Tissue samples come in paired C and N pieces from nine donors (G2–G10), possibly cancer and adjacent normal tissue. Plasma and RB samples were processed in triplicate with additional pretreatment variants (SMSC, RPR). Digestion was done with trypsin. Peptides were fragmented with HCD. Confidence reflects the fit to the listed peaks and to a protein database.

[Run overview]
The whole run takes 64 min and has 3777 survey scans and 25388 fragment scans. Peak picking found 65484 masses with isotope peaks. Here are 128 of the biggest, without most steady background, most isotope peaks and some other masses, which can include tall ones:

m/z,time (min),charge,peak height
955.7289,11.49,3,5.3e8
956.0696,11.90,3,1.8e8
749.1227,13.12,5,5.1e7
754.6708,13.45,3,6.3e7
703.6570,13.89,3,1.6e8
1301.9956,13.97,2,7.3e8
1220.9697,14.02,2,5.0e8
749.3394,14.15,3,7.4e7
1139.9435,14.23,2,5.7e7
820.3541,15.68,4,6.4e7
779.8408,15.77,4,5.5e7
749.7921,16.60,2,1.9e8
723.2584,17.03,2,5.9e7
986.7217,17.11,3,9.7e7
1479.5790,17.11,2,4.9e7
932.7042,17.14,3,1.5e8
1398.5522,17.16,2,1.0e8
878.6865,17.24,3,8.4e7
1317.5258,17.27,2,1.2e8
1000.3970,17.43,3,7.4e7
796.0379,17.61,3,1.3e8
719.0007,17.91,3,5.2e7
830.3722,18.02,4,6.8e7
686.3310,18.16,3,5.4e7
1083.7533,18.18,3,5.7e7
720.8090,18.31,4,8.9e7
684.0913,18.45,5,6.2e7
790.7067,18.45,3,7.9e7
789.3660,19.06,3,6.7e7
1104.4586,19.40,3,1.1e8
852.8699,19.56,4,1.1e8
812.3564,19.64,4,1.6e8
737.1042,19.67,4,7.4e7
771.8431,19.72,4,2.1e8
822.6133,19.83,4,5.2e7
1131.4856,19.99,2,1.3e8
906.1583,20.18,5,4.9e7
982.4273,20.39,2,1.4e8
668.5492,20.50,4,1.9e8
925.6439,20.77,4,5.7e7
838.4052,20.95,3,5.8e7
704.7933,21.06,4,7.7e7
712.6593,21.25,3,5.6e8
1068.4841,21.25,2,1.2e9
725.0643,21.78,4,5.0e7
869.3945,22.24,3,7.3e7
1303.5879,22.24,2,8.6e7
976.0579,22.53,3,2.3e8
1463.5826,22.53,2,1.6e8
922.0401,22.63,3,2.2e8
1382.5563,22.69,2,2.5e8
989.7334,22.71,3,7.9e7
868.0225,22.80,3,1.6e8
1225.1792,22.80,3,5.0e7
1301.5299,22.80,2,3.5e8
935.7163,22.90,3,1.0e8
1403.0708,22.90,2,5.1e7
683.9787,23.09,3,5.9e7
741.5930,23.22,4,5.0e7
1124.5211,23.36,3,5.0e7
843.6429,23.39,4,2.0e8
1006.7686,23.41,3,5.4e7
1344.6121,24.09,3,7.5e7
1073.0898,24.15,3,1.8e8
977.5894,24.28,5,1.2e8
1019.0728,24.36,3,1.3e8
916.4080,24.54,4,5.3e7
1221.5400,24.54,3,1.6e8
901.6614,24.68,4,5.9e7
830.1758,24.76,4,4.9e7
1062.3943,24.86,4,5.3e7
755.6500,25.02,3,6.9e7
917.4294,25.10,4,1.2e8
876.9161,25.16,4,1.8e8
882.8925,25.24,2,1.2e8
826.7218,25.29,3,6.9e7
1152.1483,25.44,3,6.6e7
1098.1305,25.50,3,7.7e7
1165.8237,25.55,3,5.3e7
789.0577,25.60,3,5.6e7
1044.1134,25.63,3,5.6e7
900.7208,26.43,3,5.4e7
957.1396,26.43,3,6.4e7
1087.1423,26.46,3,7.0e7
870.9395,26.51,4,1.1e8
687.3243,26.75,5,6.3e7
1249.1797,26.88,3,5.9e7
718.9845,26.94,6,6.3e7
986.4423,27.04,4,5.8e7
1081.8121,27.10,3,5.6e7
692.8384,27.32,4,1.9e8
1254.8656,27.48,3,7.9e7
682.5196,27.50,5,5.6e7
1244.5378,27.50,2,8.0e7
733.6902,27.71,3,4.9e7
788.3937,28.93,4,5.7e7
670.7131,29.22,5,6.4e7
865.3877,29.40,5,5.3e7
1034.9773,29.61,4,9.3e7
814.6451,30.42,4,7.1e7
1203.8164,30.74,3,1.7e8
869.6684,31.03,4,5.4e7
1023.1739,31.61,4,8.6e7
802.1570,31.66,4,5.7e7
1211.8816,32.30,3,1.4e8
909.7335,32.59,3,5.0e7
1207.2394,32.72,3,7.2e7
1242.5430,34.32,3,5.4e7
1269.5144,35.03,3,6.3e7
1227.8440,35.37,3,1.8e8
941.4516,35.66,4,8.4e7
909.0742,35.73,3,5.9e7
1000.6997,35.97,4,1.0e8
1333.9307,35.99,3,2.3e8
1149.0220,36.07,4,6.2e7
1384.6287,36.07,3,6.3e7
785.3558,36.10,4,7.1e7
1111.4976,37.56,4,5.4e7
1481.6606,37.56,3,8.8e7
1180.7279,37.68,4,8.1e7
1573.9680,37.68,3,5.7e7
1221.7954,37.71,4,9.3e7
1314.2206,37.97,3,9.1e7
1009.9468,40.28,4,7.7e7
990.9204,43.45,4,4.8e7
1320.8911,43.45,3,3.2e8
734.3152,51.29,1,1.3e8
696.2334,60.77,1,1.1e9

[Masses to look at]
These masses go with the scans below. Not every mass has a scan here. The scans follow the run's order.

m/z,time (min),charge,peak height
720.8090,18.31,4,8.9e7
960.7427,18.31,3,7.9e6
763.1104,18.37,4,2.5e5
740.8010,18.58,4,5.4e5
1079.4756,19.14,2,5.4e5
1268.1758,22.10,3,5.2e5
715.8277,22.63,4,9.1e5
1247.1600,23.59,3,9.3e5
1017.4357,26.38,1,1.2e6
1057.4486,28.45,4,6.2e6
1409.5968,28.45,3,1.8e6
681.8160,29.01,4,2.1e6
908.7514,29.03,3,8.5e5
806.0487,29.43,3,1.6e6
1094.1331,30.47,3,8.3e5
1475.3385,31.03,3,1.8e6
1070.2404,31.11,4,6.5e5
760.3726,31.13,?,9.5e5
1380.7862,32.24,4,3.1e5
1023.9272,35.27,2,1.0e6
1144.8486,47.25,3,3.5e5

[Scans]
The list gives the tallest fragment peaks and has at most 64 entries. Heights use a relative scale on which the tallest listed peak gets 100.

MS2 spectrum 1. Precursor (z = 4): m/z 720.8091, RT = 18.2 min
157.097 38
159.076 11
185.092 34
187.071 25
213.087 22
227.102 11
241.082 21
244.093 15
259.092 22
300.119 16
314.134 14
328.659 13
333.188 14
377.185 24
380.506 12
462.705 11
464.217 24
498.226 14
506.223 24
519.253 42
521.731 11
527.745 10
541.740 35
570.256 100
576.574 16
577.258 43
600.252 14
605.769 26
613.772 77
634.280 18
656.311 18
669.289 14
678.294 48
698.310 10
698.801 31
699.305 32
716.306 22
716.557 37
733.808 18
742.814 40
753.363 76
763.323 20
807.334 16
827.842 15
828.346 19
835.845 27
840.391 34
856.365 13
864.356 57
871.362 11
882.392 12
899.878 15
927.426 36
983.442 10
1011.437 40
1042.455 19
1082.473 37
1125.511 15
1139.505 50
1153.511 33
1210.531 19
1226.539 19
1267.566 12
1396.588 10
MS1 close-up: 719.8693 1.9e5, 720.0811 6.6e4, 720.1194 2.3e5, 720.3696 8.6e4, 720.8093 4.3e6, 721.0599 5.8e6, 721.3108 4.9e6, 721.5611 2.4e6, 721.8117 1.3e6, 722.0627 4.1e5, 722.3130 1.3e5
Possible peptides: {"SPEGPREEEAAGGEEESPDSSPHGEASR": "very high"}
Ions assigned: 157.097 (a2) | 159.076 (internal AS) | 185.092 (b2) | 187.071 (internal EG) | 213.087 (internal PD) | 227.102 (internal PE) | 241.082 (internal EE-H2O) | 244.093 (internal GGE) | 259.092 (internal EE) | 300.119 (internal SPD) | 314.134 (b3) | 328.659 (y6²⁺) | 333.188 (y3) | 380.506 (y11³⁺) | 464.217 (y9²⁺) | 506.223 (b9²⁺) | 519.253 (y5) | 521.731 (y10²⁺) | 541.740 (b10²⁺) | 570.256 (y11²⁺) | 576.574 (y17³⁺) | 577.258 (b11²⁺) | 600.252 (y18³⁺) | 605.769 (b12²⁺) | 613.772 (y12²⁺) | 634.280 (b13²⁺) | 656.311 (y6) | 669.289 (y13-H2O²⁺) | 678.294 (y13²⁺) | 698.801 (b14²⁺) | 699.305 (b14²⁺ 13C) | 716.306 (precursor-H2O⁴⁺) | 716.557 (precursor-NH3⁴⁺) | 733.808 (y14-H2O²⁺) | 742.814 (y14²⁺) | 763.323 (b15²⁺) | 807.334 (y15²⁺) | 827.842 (b16²⁺) | 828.346 (b16²⁺ 13C) | 835.845 (y16²⁺) | 840.391 (y8) | 856.365 (y25³⁺) | 864.356 (y17²⁺) | 871.362 (b17²⁺) | 882.392 (b8) | 899.878 (y18²⁺) | 927.426 (y9) | 983.442 (a9) | 1011.437 (b9) | 1042.455 (y10) | 1082.473 (b10) | 1125.511 (a11) | 1139.505 (y11) | 1153.511 (b11) | 1210.531 (b12) | 1226.539 (y12) | 1396.588 (b14)

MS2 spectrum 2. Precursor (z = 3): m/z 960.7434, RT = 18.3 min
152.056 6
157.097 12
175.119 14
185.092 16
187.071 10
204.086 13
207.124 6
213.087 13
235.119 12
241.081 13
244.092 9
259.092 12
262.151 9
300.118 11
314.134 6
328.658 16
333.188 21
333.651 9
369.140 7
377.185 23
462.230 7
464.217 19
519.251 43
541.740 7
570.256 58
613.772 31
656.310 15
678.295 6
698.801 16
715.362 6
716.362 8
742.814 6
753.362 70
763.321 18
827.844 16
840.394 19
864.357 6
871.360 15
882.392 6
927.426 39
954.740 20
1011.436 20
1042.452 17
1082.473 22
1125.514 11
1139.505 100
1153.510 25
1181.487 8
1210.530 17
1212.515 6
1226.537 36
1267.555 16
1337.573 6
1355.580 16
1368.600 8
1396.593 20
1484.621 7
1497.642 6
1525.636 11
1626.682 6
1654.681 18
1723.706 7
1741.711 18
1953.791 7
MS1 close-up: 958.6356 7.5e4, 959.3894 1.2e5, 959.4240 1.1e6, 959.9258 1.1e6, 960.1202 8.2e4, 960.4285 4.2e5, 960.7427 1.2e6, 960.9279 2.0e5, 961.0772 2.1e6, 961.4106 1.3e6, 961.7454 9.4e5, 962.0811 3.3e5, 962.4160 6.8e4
Same neutral mass as scan 1, in a different charge state and at about the same time. Shared peaks include scan 1's y10, y11, y11²⁺, y12, y12²⁺, y13²⁺, y14²⁺ and y17²⁺.
Possible peptides: {"SPEGPREEEAAGGEEESPDSSPHGEASR": "very high"}
Ions assigned: 157.097 (a2) | 175.119 (y1) | 185.092 (b2) | 187.071 (internal EG) | 207.124 (internal PH-CO) | 213.087 (internal PD) | 235.119 (internal PH) | 241.081 (internal EE-H2O) | 244.092 (internal GGE) | 259.092 (internal EE) | 262.151 (y2) | 300.118 (internal SPD) | 314.134 (b3) | 328.658 (y6²⁺) | 333.188 (y3) | 462.230 (y4) | 464.217 (y9²⁺) | 519.251 (y5) | 541.740 (b10²⁺) | 570.256 (y11²⁺) | 613.772 (y12²⁺) | 656.310 (y6) | 678.295 (y13²⁺) | 698.801 (b14²⁺) | 742.814 (y14²⁺) | 763.321 (b15²⁺) | 827.844 (b16²⁺) | 840.394 (y8) | 864.357 (y17²⁺) | 871.360 (b17²⁺) | 882.392 (b8) | 927.426 (y9) | 954.740 (precursor-H2O³⁺) | 1011.436 (b9) | 1042.452 (y10) | 1082.473 (b10) | 1125.514 (a11) | 1139.505 (y11) | 1153.510 (b11) | 1181.487 (b23²⁺) | 1210.530 (b12) | 1226.537 (y12) | 1267.555 (b13) | 1337.573 (y13-H2O) | 1355.580 (y13) | 1368.600 (a14) | 1396.593 (b14) | 1484.621 (y14) | 1497.642 (a15) | 1525.636 (b15) | 1626.682 (a16) | 1654.681 (b16) | 1723.706 (b17-H2O) | 1741.711 (b17) | 1953.791 (b19)

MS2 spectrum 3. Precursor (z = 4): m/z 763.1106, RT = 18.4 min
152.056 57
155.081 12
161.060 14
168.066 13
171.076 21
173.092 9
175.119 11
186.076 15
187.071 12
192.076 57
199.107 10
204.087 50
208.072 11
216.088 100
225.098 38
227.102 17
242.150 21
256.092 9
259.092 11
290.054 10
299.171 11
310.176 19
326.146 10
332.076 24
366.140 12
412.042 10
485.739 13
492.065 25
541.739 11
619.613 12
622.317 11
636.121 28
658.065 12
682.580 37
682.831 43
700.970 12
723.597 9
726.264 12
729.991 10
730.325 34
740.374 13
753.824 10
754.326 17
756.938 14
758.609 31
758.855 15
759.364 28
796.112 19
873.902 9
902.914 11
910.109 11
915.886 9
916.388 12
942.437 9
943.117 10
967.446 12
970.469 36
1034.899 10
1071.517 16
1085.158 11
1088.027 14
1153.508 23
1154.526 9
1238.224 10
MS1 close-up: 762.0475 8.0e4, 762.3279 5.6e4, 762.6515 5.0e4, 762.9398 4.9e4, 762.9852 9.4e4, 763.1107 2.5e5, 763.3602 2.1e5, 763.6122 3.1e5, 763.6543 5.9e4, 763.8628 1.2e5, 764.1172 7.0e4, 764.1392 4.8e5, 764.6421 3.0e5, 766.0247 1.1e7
Possible peptides: {"SHTSSTHHPEVTSTSTTSITPNHTSTGTR": "high"}
Ions assigned: 175.119 (y1) | 225.098 (b2) | 326.146 (b3) | 485.739 (y9²⁺) | 622.317 (y6) | 758.609 (precursor-H2O⁴⁺) | 758.855 (precursor-NH3⁴⁺) | 942.437 (y27³⁺) | 970.469 (y9) | 1071.517 (y10) | 1088.027 (y21²⁺)

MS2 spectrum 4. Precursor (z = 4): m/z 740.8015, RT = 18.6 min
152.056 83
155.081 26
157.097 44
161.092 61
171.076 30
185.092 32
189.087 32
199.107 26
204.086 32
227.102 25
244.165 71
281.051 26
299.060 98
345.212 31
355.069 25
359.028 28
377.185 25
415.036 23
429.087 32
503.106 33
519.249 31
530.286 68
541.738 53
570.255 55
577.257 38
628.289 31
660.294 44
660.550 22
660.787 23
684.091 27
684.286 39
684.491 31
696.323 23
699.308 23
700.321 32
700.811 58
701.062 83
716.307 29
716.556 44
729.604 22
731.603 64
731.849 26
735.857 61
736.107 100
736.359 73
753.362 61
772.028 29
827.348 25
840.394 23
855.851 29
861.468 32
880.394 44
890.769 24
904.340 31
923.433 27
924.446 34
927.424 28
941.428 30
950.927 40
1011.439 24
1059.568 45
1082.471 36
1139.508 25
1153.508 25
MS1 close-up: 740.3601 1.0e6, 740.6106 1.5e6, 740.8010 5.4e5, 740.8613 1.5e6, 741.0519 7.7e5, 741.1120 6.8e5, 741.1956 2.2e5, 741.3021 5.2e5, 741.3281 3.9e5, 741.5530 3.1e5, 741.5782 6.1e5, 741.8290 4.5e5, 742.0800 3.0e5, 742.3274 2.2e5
Relative to scan 2, the neutral mass is about 79.97 Da heavier. Recurring here: scan 2's b10, b10²⁺, b11, y5, y8, y9, y11 and y11²⁺. Moved by the same mass, divided by the ion's charge: that scan's y17²⁺ to 904.340.
Possible peptides: {"SPEGPREEEAAGGEEES(ph)PDSSPHGEASR": "moderate"}
Ions assigned: 157.097 (a2) | 185.092 (b2) | 519.249 (y5) | 541.738 (b10²⁺) | 570.255 (y11²⁺) | 577.257 (b11²⁺) | 716.307 (precursor-H3PO4⁴⁺) | 716.556 (precursor-H3PO4⁴⁺ 13C) | 840.394 (y8) | 904.340 (y17²⁺) | 927.424 (y9) | 1011.439 (b9) | 1082.471 (b10) | 1139.508 (y11) | 1153.508 (b11)

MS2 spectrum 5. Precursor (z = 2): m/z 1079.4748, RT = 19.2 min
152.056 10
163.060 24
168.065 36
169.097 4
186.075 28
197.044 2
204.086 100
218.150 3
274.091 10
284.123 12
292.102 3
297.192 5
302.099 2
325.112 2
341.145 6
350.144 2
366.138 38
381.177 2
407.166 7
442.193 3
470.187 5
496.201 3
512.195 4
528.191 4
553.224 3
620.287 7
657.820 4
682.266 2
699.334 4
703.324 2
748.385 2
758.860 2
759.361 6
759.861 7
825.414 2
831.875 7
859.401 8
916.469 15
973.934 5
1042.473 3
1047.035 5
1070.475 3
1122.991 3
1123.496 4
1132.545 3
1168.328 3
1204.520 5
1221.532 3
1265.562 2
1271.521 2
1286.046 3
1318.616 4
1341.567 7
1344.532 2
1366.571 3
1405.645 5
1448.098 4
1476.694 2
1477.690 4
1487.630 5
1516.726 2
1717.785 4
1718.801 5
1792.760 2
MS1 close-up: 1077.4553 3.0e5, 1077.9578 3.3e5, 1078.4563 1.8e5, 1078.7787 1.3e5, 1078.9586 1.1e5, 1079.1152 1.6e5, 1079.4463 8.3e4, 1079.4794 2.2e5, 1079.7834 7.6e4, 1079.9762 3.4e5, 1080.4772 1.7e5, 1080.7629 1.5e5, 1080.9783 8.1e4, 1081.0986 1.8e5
Possible peptides: {"(pyro)-QTPADGEASGESEPAKGSEEAK": "high"}
Ions assigned: 218.150 (y2) | 381.177 (b4) | 496.201 (b5) | 553.224 (b6) | 620.287 (y6) | 682.266 (b7) | 703.324 (y14²⁺) | 748.385 (y7) | 831.875 (y17²⁺) | 916.469 (y9) | 1070.475 (precursor-H2O²⁺) | 1132.545 (y11) | 1318.616 (y13) | 1405.645 (y14) | 1476.694 (y15) | 1477.690 (y15 13C)

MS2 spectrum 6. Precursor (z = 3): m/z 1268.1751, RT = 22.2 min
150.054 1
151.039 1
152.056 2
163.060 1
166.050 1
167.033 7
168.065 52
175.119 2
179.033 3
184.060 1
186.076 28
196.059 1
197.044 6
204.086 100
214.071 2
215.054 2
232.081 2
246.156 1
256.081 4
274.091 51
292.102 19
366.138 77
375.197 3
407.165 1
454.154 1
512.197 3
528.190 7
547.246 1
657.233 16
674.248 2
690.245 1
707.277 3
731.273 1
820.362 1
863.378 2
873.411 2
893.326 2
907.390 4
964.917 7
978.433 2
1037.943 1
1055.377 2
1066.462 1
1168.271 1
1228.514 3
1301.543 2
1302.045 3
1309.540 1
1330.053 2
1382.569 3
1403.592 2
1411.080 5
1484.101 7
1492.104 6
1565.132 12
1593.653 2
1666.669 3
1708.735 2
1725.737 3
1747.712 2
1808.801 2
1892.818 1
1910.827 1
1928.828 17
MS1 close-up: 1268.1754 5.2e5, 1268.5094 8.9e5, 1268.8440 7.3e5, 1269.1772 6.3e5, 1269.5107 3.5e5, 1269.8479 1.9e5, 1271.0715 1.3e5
Possible peptides: {"LTSC(cam)ATNASIC(cam)GDEAR carrying about 2077 Da of N-glycan of unsettled composition": "high"}
Ions assigned: 168.065 (HexNAc-2H2O oxonium) | 175.119 (y1) | 186.076 (HexNAc-H2O oxonium) | 204.086 (HexNAc oxonium) | 246.156 (y2) | 366.138 (HexHexNAc oxonium) | 375.197 (y3) | 512.197 (HexHexNAcFuc oxonium) | 528.190 (Hex2HexNAc oxonium) | 547.246 (y5) | 690.245 (y6-NH3) | 707.277 (y6) | 820.362 (y7) | 863.378 (Y0²⁺) | 907.390 (y8) | 964.917 (Y1²⁺) | 978.433 (y9) | 1037.943 (Y1+Fuc²⁺) | 1066.462 (Y2²⁺) | 1228.514 (Y4²⁺) | 1309.540 (Y5²⁺) | 1725.737 (Y0) | 1928.828 (Y1)

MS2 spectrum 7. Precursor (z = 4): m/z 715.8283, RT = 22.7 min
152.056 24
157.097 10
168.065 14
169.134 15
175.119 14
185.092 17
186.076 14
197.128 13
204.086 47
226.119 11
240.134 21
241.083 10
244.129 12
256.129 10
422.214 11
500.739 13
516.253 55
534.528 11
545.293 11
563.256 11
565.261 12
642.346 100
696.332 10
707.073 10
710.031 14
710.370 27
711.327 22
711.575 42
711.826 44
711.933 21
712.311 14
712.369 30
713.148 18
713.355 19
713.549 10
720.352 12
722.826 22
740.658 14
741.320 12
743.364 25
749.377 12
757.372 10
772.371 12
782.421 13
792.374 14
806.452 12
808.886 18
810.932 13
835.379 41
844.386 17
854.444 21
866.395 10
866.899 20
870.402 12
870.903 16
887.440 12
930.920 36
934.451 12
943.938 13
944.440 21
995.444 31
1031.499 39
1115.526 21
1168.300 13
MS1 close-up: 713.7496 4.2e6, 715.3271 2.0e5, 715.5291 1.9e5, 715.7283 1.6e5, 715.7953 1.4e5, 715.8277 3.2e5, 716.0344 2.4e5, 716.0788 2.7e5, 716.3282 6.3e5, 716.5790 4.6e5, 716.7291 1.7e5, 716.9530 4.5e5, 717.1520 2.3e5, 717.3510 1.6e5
Possible peptides: {"QKN(deam)SGQNLEEDMGQSEQKADPPATEK": "low", "QKNSGQN(deam)LEEDMGQSEQKADPPATEK": "very low", "QKNSGQ(deam)NLEEDMGQSEQKADPPATEK": "very low"}
The doubt is over which residue is modified.
Ions assigned for the leading candidate: 240.134 (b2-NH3) | 500.739 (b9²⁺) | 545.293 (y5) | 565.261 (b10²⁺) | 642.346 (y6) | 711.327 (precursor-H2O⁴⁺) | 711.575 (precursor-NH3⁴⁺) | 711.826 (precursor-NH3⁴⁺ 13C) | 741.320 (b7-NH3) | 743.364 (y14²⁺) | 757.372 (y7) | 808.886 (y15²⁺) | 866.395 (y16²⁺) | 866.899 (y16²⁺ 13C) | 930.920 (y17²⁺) | 995.444 (y18²⁺)

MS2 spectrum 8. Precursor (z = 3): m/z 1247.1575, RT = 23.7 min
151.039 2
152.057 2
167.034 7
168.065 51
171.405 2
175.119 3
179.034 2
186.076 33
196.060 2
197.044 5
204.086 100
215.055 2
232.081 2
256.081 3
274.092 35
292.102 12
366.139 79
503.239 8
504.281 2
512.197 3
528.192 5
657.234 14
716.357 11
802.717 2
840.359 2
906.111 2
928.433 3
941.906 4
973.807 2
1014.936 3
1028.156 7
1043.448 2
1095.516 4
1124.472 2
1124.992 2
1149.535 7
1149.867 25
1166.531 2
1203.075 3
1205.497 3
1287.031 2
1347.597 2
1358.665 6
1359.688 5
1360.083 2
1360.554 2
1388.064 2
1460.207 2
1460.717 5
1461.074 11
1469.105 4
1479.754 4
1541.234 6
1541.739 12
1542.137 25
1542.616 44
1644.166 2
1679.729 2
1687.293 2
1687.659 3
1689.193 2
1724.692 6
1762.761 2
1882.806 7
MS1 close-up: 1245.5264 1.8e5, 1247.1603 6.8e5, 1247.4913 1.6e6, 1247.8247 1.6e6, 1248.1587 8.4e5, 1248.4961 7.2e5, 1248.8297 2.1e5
Possible peptides: none found

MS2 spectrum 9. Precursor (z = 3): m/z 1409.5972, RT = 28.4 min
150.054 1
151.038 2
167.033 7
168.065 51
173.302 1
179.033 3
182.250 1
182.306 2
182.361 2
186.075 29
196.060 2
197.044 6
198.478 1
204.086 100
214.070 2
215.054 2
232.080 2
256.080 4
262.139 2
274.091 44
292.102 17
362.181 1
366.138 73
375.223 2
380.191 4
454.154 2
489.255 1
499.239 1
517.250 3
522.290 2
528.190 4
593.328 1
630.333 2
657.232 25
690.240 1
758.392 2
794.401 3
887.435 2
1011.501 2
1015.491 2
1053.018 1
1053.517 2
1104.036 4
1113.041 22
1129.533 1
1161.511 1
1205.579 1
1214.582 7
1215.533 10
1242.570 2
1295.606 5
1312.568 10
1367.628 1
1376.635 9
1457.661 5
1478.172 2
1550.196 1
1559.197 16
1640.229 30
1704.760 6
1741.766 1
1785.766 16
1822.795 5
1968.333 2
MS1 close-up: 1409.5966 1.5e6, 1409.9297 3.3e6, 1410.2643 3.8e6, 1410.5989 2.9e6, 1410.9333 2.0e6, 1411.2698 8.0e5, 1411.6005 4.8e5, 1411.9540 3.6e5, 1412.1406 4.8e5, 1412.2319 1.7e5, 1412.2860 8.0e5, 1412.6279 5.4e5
Possible peptides: {"ELHHLQEQN(HexNAc4Hex5NeuAc2)VSNAFLDK": "high"}
Ions assigned: 168.065 (HexNAc-2H2O oxonium) | 186.075 (HexNAc-H2O oxonium) | 204.086 (HexNAc oxonium) | 262.139 (y2) | 274.091 (NeuAc-H2O oxonium) | 292.102 (NeuAc oxonium) | 362.181 (b3-H2O) | 366.138 (HexHexNAc oxonium) | 375.223 (y3) | 380.191 (b3) | 489.255 (a4) | 499.239 (b4-H2O) | 517.250 (b4) | 522.290 (y4) | 528.190 (Hex2HexNAc oxonium) | 593.328 (y5) | 630.333 (b5) | 657.232 (HexHexNAcNeuAc oxonium) | 758.392 (b6) | 794.401 (y7) | 887.435 (b7) | 1011.501 (Y0²⁺) | 1015.491 (b8) | 1113.041 (Y1²⁺) | 1129.533 (b9) | 1214.582 (Y2²⁺) | 1295.606 (Y3²⁺) | 1376.635 (Y4²⁺) | 1457.661 (Y5²⁺)

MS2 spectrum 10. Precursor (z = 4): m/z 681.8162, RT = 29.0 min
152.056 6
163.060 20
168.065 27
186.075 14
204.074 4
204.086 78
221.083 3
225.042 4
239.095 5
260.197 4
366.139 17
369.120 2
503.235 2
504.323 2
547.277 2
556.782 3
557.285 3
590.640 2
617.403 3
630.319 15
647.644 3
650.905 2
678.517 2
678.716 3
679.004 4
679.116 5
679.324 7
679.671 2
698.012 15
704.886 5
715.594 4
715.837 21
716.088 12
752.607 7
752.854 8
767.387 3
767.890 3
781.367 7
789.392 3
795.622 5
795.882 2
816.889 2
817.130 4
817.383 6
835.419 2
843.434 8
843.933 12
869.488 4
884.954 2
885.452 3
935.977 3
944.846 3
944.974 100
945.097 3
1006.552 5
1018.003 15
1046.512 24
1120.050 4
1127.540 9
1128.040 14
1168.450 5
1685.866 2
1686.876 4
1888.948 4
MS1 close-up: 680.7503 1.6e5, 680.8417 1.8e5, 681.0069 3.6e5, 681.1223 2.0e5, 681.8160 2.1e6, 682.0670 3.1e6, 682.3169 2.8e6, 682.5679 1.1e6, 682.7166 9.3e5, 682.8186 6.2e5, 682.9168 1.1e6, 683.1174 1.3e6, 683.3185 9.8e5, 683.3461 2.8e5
Possible peptides: {"YN(HexNAc2Hex3Fuc1)TSTLHHDIMLLK": "high"}
Ions assigned: 168.065 (HexNAc-2H2O oxonium) | 186.075 (HexNAc-H2O oxonium) | 204.086 (HexNAc oxonium) | 260.197 (y2) | 366.139 (HexHexNAc oxonium) | 503.235 (internal LHHD) | 504.323 (y4) | 617.403 (y5) | 630.319 (Y1³⁺) | 679.004 (Y1+Fuc³⁺) | 698.012 (Y2³⁺) | 704.886 (y12²⁺) | 789.392 (a7) | 817.383 (b7) | 843.434 (Y0²⁺) | 843.933 (Y0²⁺ 13C) | 869.488 (y7) | 944.974 (Y1²⁺) | 1006.552 (y8) | 1018.003 (Y1+Fuc²⁺) | 1046.512 (Y2²⁺) | 1127.540 (Y3²⁺) | 1128.040 (Y3²⁺ 13C) | 1685.866 (Y0) | 1686.876 (Y0 13C) | 1888.948 (Y1)

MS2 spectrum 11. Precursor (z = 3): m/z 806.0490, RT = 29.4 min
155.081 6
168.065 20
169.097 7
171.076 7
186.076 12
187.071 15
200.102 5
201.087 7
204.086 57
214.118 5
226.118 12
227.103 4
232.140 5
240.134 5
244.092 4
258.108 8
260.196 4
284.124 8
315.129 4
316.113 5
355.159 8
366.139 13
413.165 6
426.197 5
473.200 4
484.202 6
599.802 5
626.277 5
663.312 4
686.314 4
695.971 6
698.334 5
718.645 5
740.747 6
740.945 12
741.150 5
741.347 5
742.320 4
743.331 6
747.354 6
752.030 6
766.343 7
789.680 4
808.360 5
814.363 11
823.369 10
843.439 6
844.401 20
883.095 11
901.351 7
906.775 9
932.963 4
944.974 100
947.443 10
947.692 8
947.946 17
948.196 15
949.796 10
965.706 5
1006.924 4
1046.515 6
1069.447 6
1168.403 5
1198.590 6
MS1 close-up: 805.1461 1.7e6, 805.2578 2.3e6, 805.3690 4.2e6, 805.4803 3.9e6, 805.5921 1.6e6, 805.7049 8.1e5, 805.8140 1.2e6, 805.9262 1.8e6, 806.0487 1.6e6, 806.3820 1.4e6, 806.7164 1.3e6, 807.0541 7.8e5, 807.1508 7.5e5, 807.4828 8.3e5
Possible peptides: unassigned

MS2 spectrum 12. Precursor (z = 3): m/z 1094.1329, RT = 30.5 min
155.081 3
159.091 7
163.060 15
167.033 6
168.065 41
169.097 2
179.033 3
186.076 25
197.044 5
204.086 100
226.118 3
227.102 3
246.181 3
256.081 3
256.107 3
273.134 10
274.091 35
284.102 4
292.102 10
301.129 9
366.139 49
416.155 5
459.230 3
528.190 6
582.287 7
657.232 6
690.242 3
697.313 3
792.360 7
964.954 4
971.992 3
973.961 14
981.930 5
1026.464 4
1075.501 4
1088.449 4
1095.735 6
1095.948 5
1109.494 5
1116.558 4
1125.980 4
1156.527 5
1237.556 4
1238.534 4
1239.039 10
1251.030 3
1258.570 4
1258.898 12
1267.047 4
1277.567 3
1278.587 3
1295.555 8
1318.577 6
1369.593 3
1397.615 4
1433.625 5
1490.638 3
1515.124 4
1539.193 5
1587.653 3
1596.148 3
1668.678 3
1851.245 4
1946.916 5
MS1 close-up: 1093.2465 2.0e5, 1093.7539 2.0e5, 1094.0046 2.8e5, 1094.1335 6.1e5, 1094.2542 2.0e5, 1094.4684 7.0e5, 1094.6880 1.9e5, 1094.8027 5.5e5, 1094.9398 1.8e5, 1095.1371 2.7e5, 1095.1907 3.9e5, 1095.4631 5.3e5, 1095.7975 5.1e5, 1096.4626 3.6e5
Possible peptides: {"NWDAGFGGPGASSNPC(cam)SDSYHGPSANSEVEVK": "high"}
Ions assigned: 159.091 (imm W) | 246.181 (y2) | 273.134 (a2) | 284.102 (b2-NH3) | 301.129 (b2) | 416.155 (b3) | 981.930 (y18²⁺) | 1088.449 (precursor-NH3³⁺) | 1116.558 (y11) | 1125.980 (y21²⁺) | 1238.534 (y24²⁺) | 1239.039 (y24²⁺ 13C) | 1267.047 (y25²⁺) | 1295.555 (y26²⁺) | 1397.615 (y28²⁺) | 1490.638 (y30²⁺)

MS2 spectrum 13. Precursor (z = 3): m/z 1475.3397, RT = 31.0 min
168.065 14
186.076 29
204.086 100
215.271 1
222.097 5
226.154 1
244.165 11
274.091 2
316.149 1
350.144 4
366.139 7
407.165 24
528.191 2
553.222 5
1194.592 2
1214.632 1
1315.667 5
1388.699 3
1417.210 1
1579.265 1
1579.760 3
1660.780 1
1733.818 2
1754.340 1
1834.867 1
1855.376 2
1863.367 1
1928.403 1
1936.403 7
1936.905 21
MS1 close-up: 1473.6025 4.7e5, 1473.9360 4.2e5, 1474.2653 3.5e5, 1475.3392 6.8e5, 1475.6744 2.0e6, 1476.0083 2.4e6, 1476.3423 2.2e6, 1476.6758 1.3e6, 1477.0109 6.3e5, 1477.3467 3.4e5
Possible peptides: unassigned

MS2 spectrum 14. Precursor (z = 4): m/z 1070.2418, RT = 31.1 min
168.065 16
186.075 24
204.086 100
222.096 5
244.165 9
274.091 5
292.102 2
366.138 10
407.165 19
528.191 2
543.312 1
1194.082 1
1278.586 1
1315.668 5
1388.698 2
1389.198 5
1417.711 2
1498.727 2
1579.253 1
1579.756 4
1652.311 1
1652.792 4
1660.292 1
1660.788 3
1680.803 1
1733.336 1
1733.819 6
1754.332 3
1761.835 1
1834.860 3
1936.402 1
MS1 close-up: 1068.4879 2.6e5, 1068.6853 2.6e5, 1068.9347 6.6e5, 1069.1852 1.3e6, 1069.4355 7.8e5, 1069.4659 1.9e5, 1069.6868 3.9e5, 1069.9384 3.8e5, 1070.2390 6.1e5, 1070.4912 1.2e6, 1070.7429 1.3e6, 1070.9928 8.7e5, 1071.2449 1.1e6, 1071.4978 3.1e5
Possible peptides: unidentified

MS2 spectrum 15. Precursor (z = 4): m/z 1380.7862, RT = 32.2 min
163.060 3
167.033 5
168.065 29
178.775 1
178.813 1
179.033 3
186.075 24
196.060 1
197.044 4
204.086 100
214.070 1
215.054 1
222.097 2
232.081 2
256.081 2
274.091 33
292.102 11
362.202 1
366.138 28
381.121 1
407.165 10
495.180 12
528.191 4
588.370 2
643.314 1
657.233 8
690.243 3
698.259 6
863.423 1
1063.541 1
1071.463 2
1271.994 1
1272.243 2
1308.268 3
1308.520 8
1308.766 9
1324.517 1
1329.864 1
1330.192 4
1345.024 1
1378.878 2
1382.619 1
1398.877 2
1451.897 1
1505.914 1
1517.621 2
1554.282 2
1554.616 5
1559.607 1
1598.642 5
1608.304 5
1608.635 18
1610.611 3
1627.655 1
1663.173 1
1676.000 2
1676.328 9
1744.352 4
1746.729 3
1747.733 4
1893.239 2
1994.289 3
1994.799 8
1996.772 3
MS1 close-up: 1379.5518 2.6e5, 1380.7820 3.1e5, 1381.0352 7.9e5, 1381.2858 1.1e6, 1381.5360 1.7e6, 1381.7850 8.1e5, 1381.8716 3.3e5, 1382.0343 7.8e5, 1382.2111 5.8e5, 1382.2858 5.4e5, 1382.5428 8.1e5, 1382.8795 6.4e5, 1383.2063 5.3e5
Possible peptides: unidentified

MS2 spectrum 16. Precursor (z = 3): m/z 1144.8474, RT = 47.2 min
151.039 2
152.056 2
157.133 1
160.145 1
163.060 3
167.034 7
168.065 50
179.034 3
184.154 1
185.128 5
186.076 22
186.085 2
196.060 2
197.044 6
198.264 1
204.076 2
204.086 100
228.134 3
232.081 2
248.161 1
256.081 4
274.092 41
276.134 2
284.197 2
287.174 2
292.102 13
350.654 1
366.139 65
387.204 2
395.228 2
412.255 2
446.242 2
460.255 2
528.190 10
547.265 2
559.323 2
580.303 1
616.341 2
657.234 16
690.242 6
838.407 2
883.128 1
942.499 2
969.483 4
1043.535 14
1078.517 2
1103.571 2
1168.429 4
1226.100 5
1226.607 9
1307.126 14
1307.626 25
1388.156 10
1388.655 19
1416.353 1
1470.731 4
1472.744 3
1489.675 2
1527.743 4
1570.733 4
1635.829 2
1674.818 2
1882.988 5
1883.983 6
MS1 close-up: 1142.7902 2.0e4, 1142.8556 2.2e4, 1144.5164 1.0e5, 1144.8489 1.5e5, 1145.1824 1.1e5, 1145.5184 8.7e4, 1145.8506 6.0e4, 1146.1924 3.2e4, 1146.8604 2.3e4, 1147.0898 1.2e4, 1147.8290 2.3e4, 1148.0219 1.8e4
Possible peptides: {"IAVQFGPGFSWIAN(HexNAc3Hex4NeuAc1)FTK via the M+1 peak": "high"}
Ions assigned: 157.133 (a2) | 168.065 (HexNAc-2H2O oxonium) | 185.128 (b2) | 186.076 (HexNAc-H2O oxonium) | 186.085 (internal AN) | 204.086 (HexNAc oxonium) | 228.134 (internal VQ) | 248.161 (y2) | 274.092 (NeuAc-H2O oxonium) | 276.134 (internal QF) | 284.197 (b3) | 292.102 (NeuAc oxonium) | 366.139 (HexHexNAc oxonium) | 387.204 (internal SWI) | 395.228 (y3) | 412.255 (b4) | 446.242 (internal AVQF) | 528.190 (Hex2HexNAc oxonium) | 559.323 (b5) | 580.303 (y5) | 616.341 (b6) | 657.234 (HexHexNAcNeuAc oxonium) | 1043.535 (Y1²⁺) | 1226.100 (Y3²⁺) | 1226.607 (Y3²⁺ 13C) | 1307.126 (Y4²⁺) | 1307.626 (Y4²⁺ 13C) | 1388.156 (Y5²⁺) | 1388.655 (Y5²⁺ 13C) | 1635.829 (b15) | 1882.988 (Y0) | 1883.983 (Y0 13C)

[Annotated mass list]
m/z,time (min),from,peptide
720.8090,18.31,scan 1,SPEGPREEEAAGGEEESPDSSPHGEASR
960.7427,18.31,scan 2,SPEGPREEEAAGGEEESPDSSPHGEASR
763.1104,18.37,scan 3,SHTSSTHHPEVTSTSTTSITPNHTSTGTR
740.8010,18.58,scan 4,SPEGPREEEAAGGEEES(ph)PDSSPHGEASR (uncertain)
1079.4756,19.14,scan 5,(pyro)-QTPADGEASGESEPAKGSEEAK
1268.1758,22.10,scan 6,"LTSC(cam)ATNASIC(cam)GDEAR with an N-glycan of about 2077 Da, composition not settled"
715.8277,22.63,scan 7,QKN(deam)SGQNLEEDMGQSEQKADPPATEK (site uncertain)
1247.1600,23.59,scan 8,unassigned
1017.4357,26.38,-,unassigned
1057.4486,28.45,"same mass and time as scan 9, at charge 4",ELHHLQEQN(HexNAc4Hex5NeuAc2)VSNAFLDK
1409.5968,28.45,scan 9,ELHHLQEQN(HexNAc4Hex5NeuAc2)VSNAFLDK
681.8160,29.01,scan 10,YN(HexNAc2Hex3Fuc1)TSTLHHDIMLLK
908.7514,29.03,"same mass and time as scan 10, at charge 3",YN(HexNAc2Hex3Fuc1)TSTLHHDIMLLK
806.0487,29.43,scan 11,unassigned
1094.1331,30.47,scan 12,NWDAGFGGPGASSNPC(cam)SDSYHGPSANSEVEVK
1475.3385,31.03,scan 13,unassigned
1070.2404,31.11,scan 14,unassigned
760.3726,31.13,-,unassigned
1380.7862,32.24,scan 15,unassigned
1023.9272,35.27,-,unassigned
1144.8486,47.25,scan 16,IAVQFGPGFSWIAN(HexNAc3Hex4NeuAc1)FTK via the M+1 peak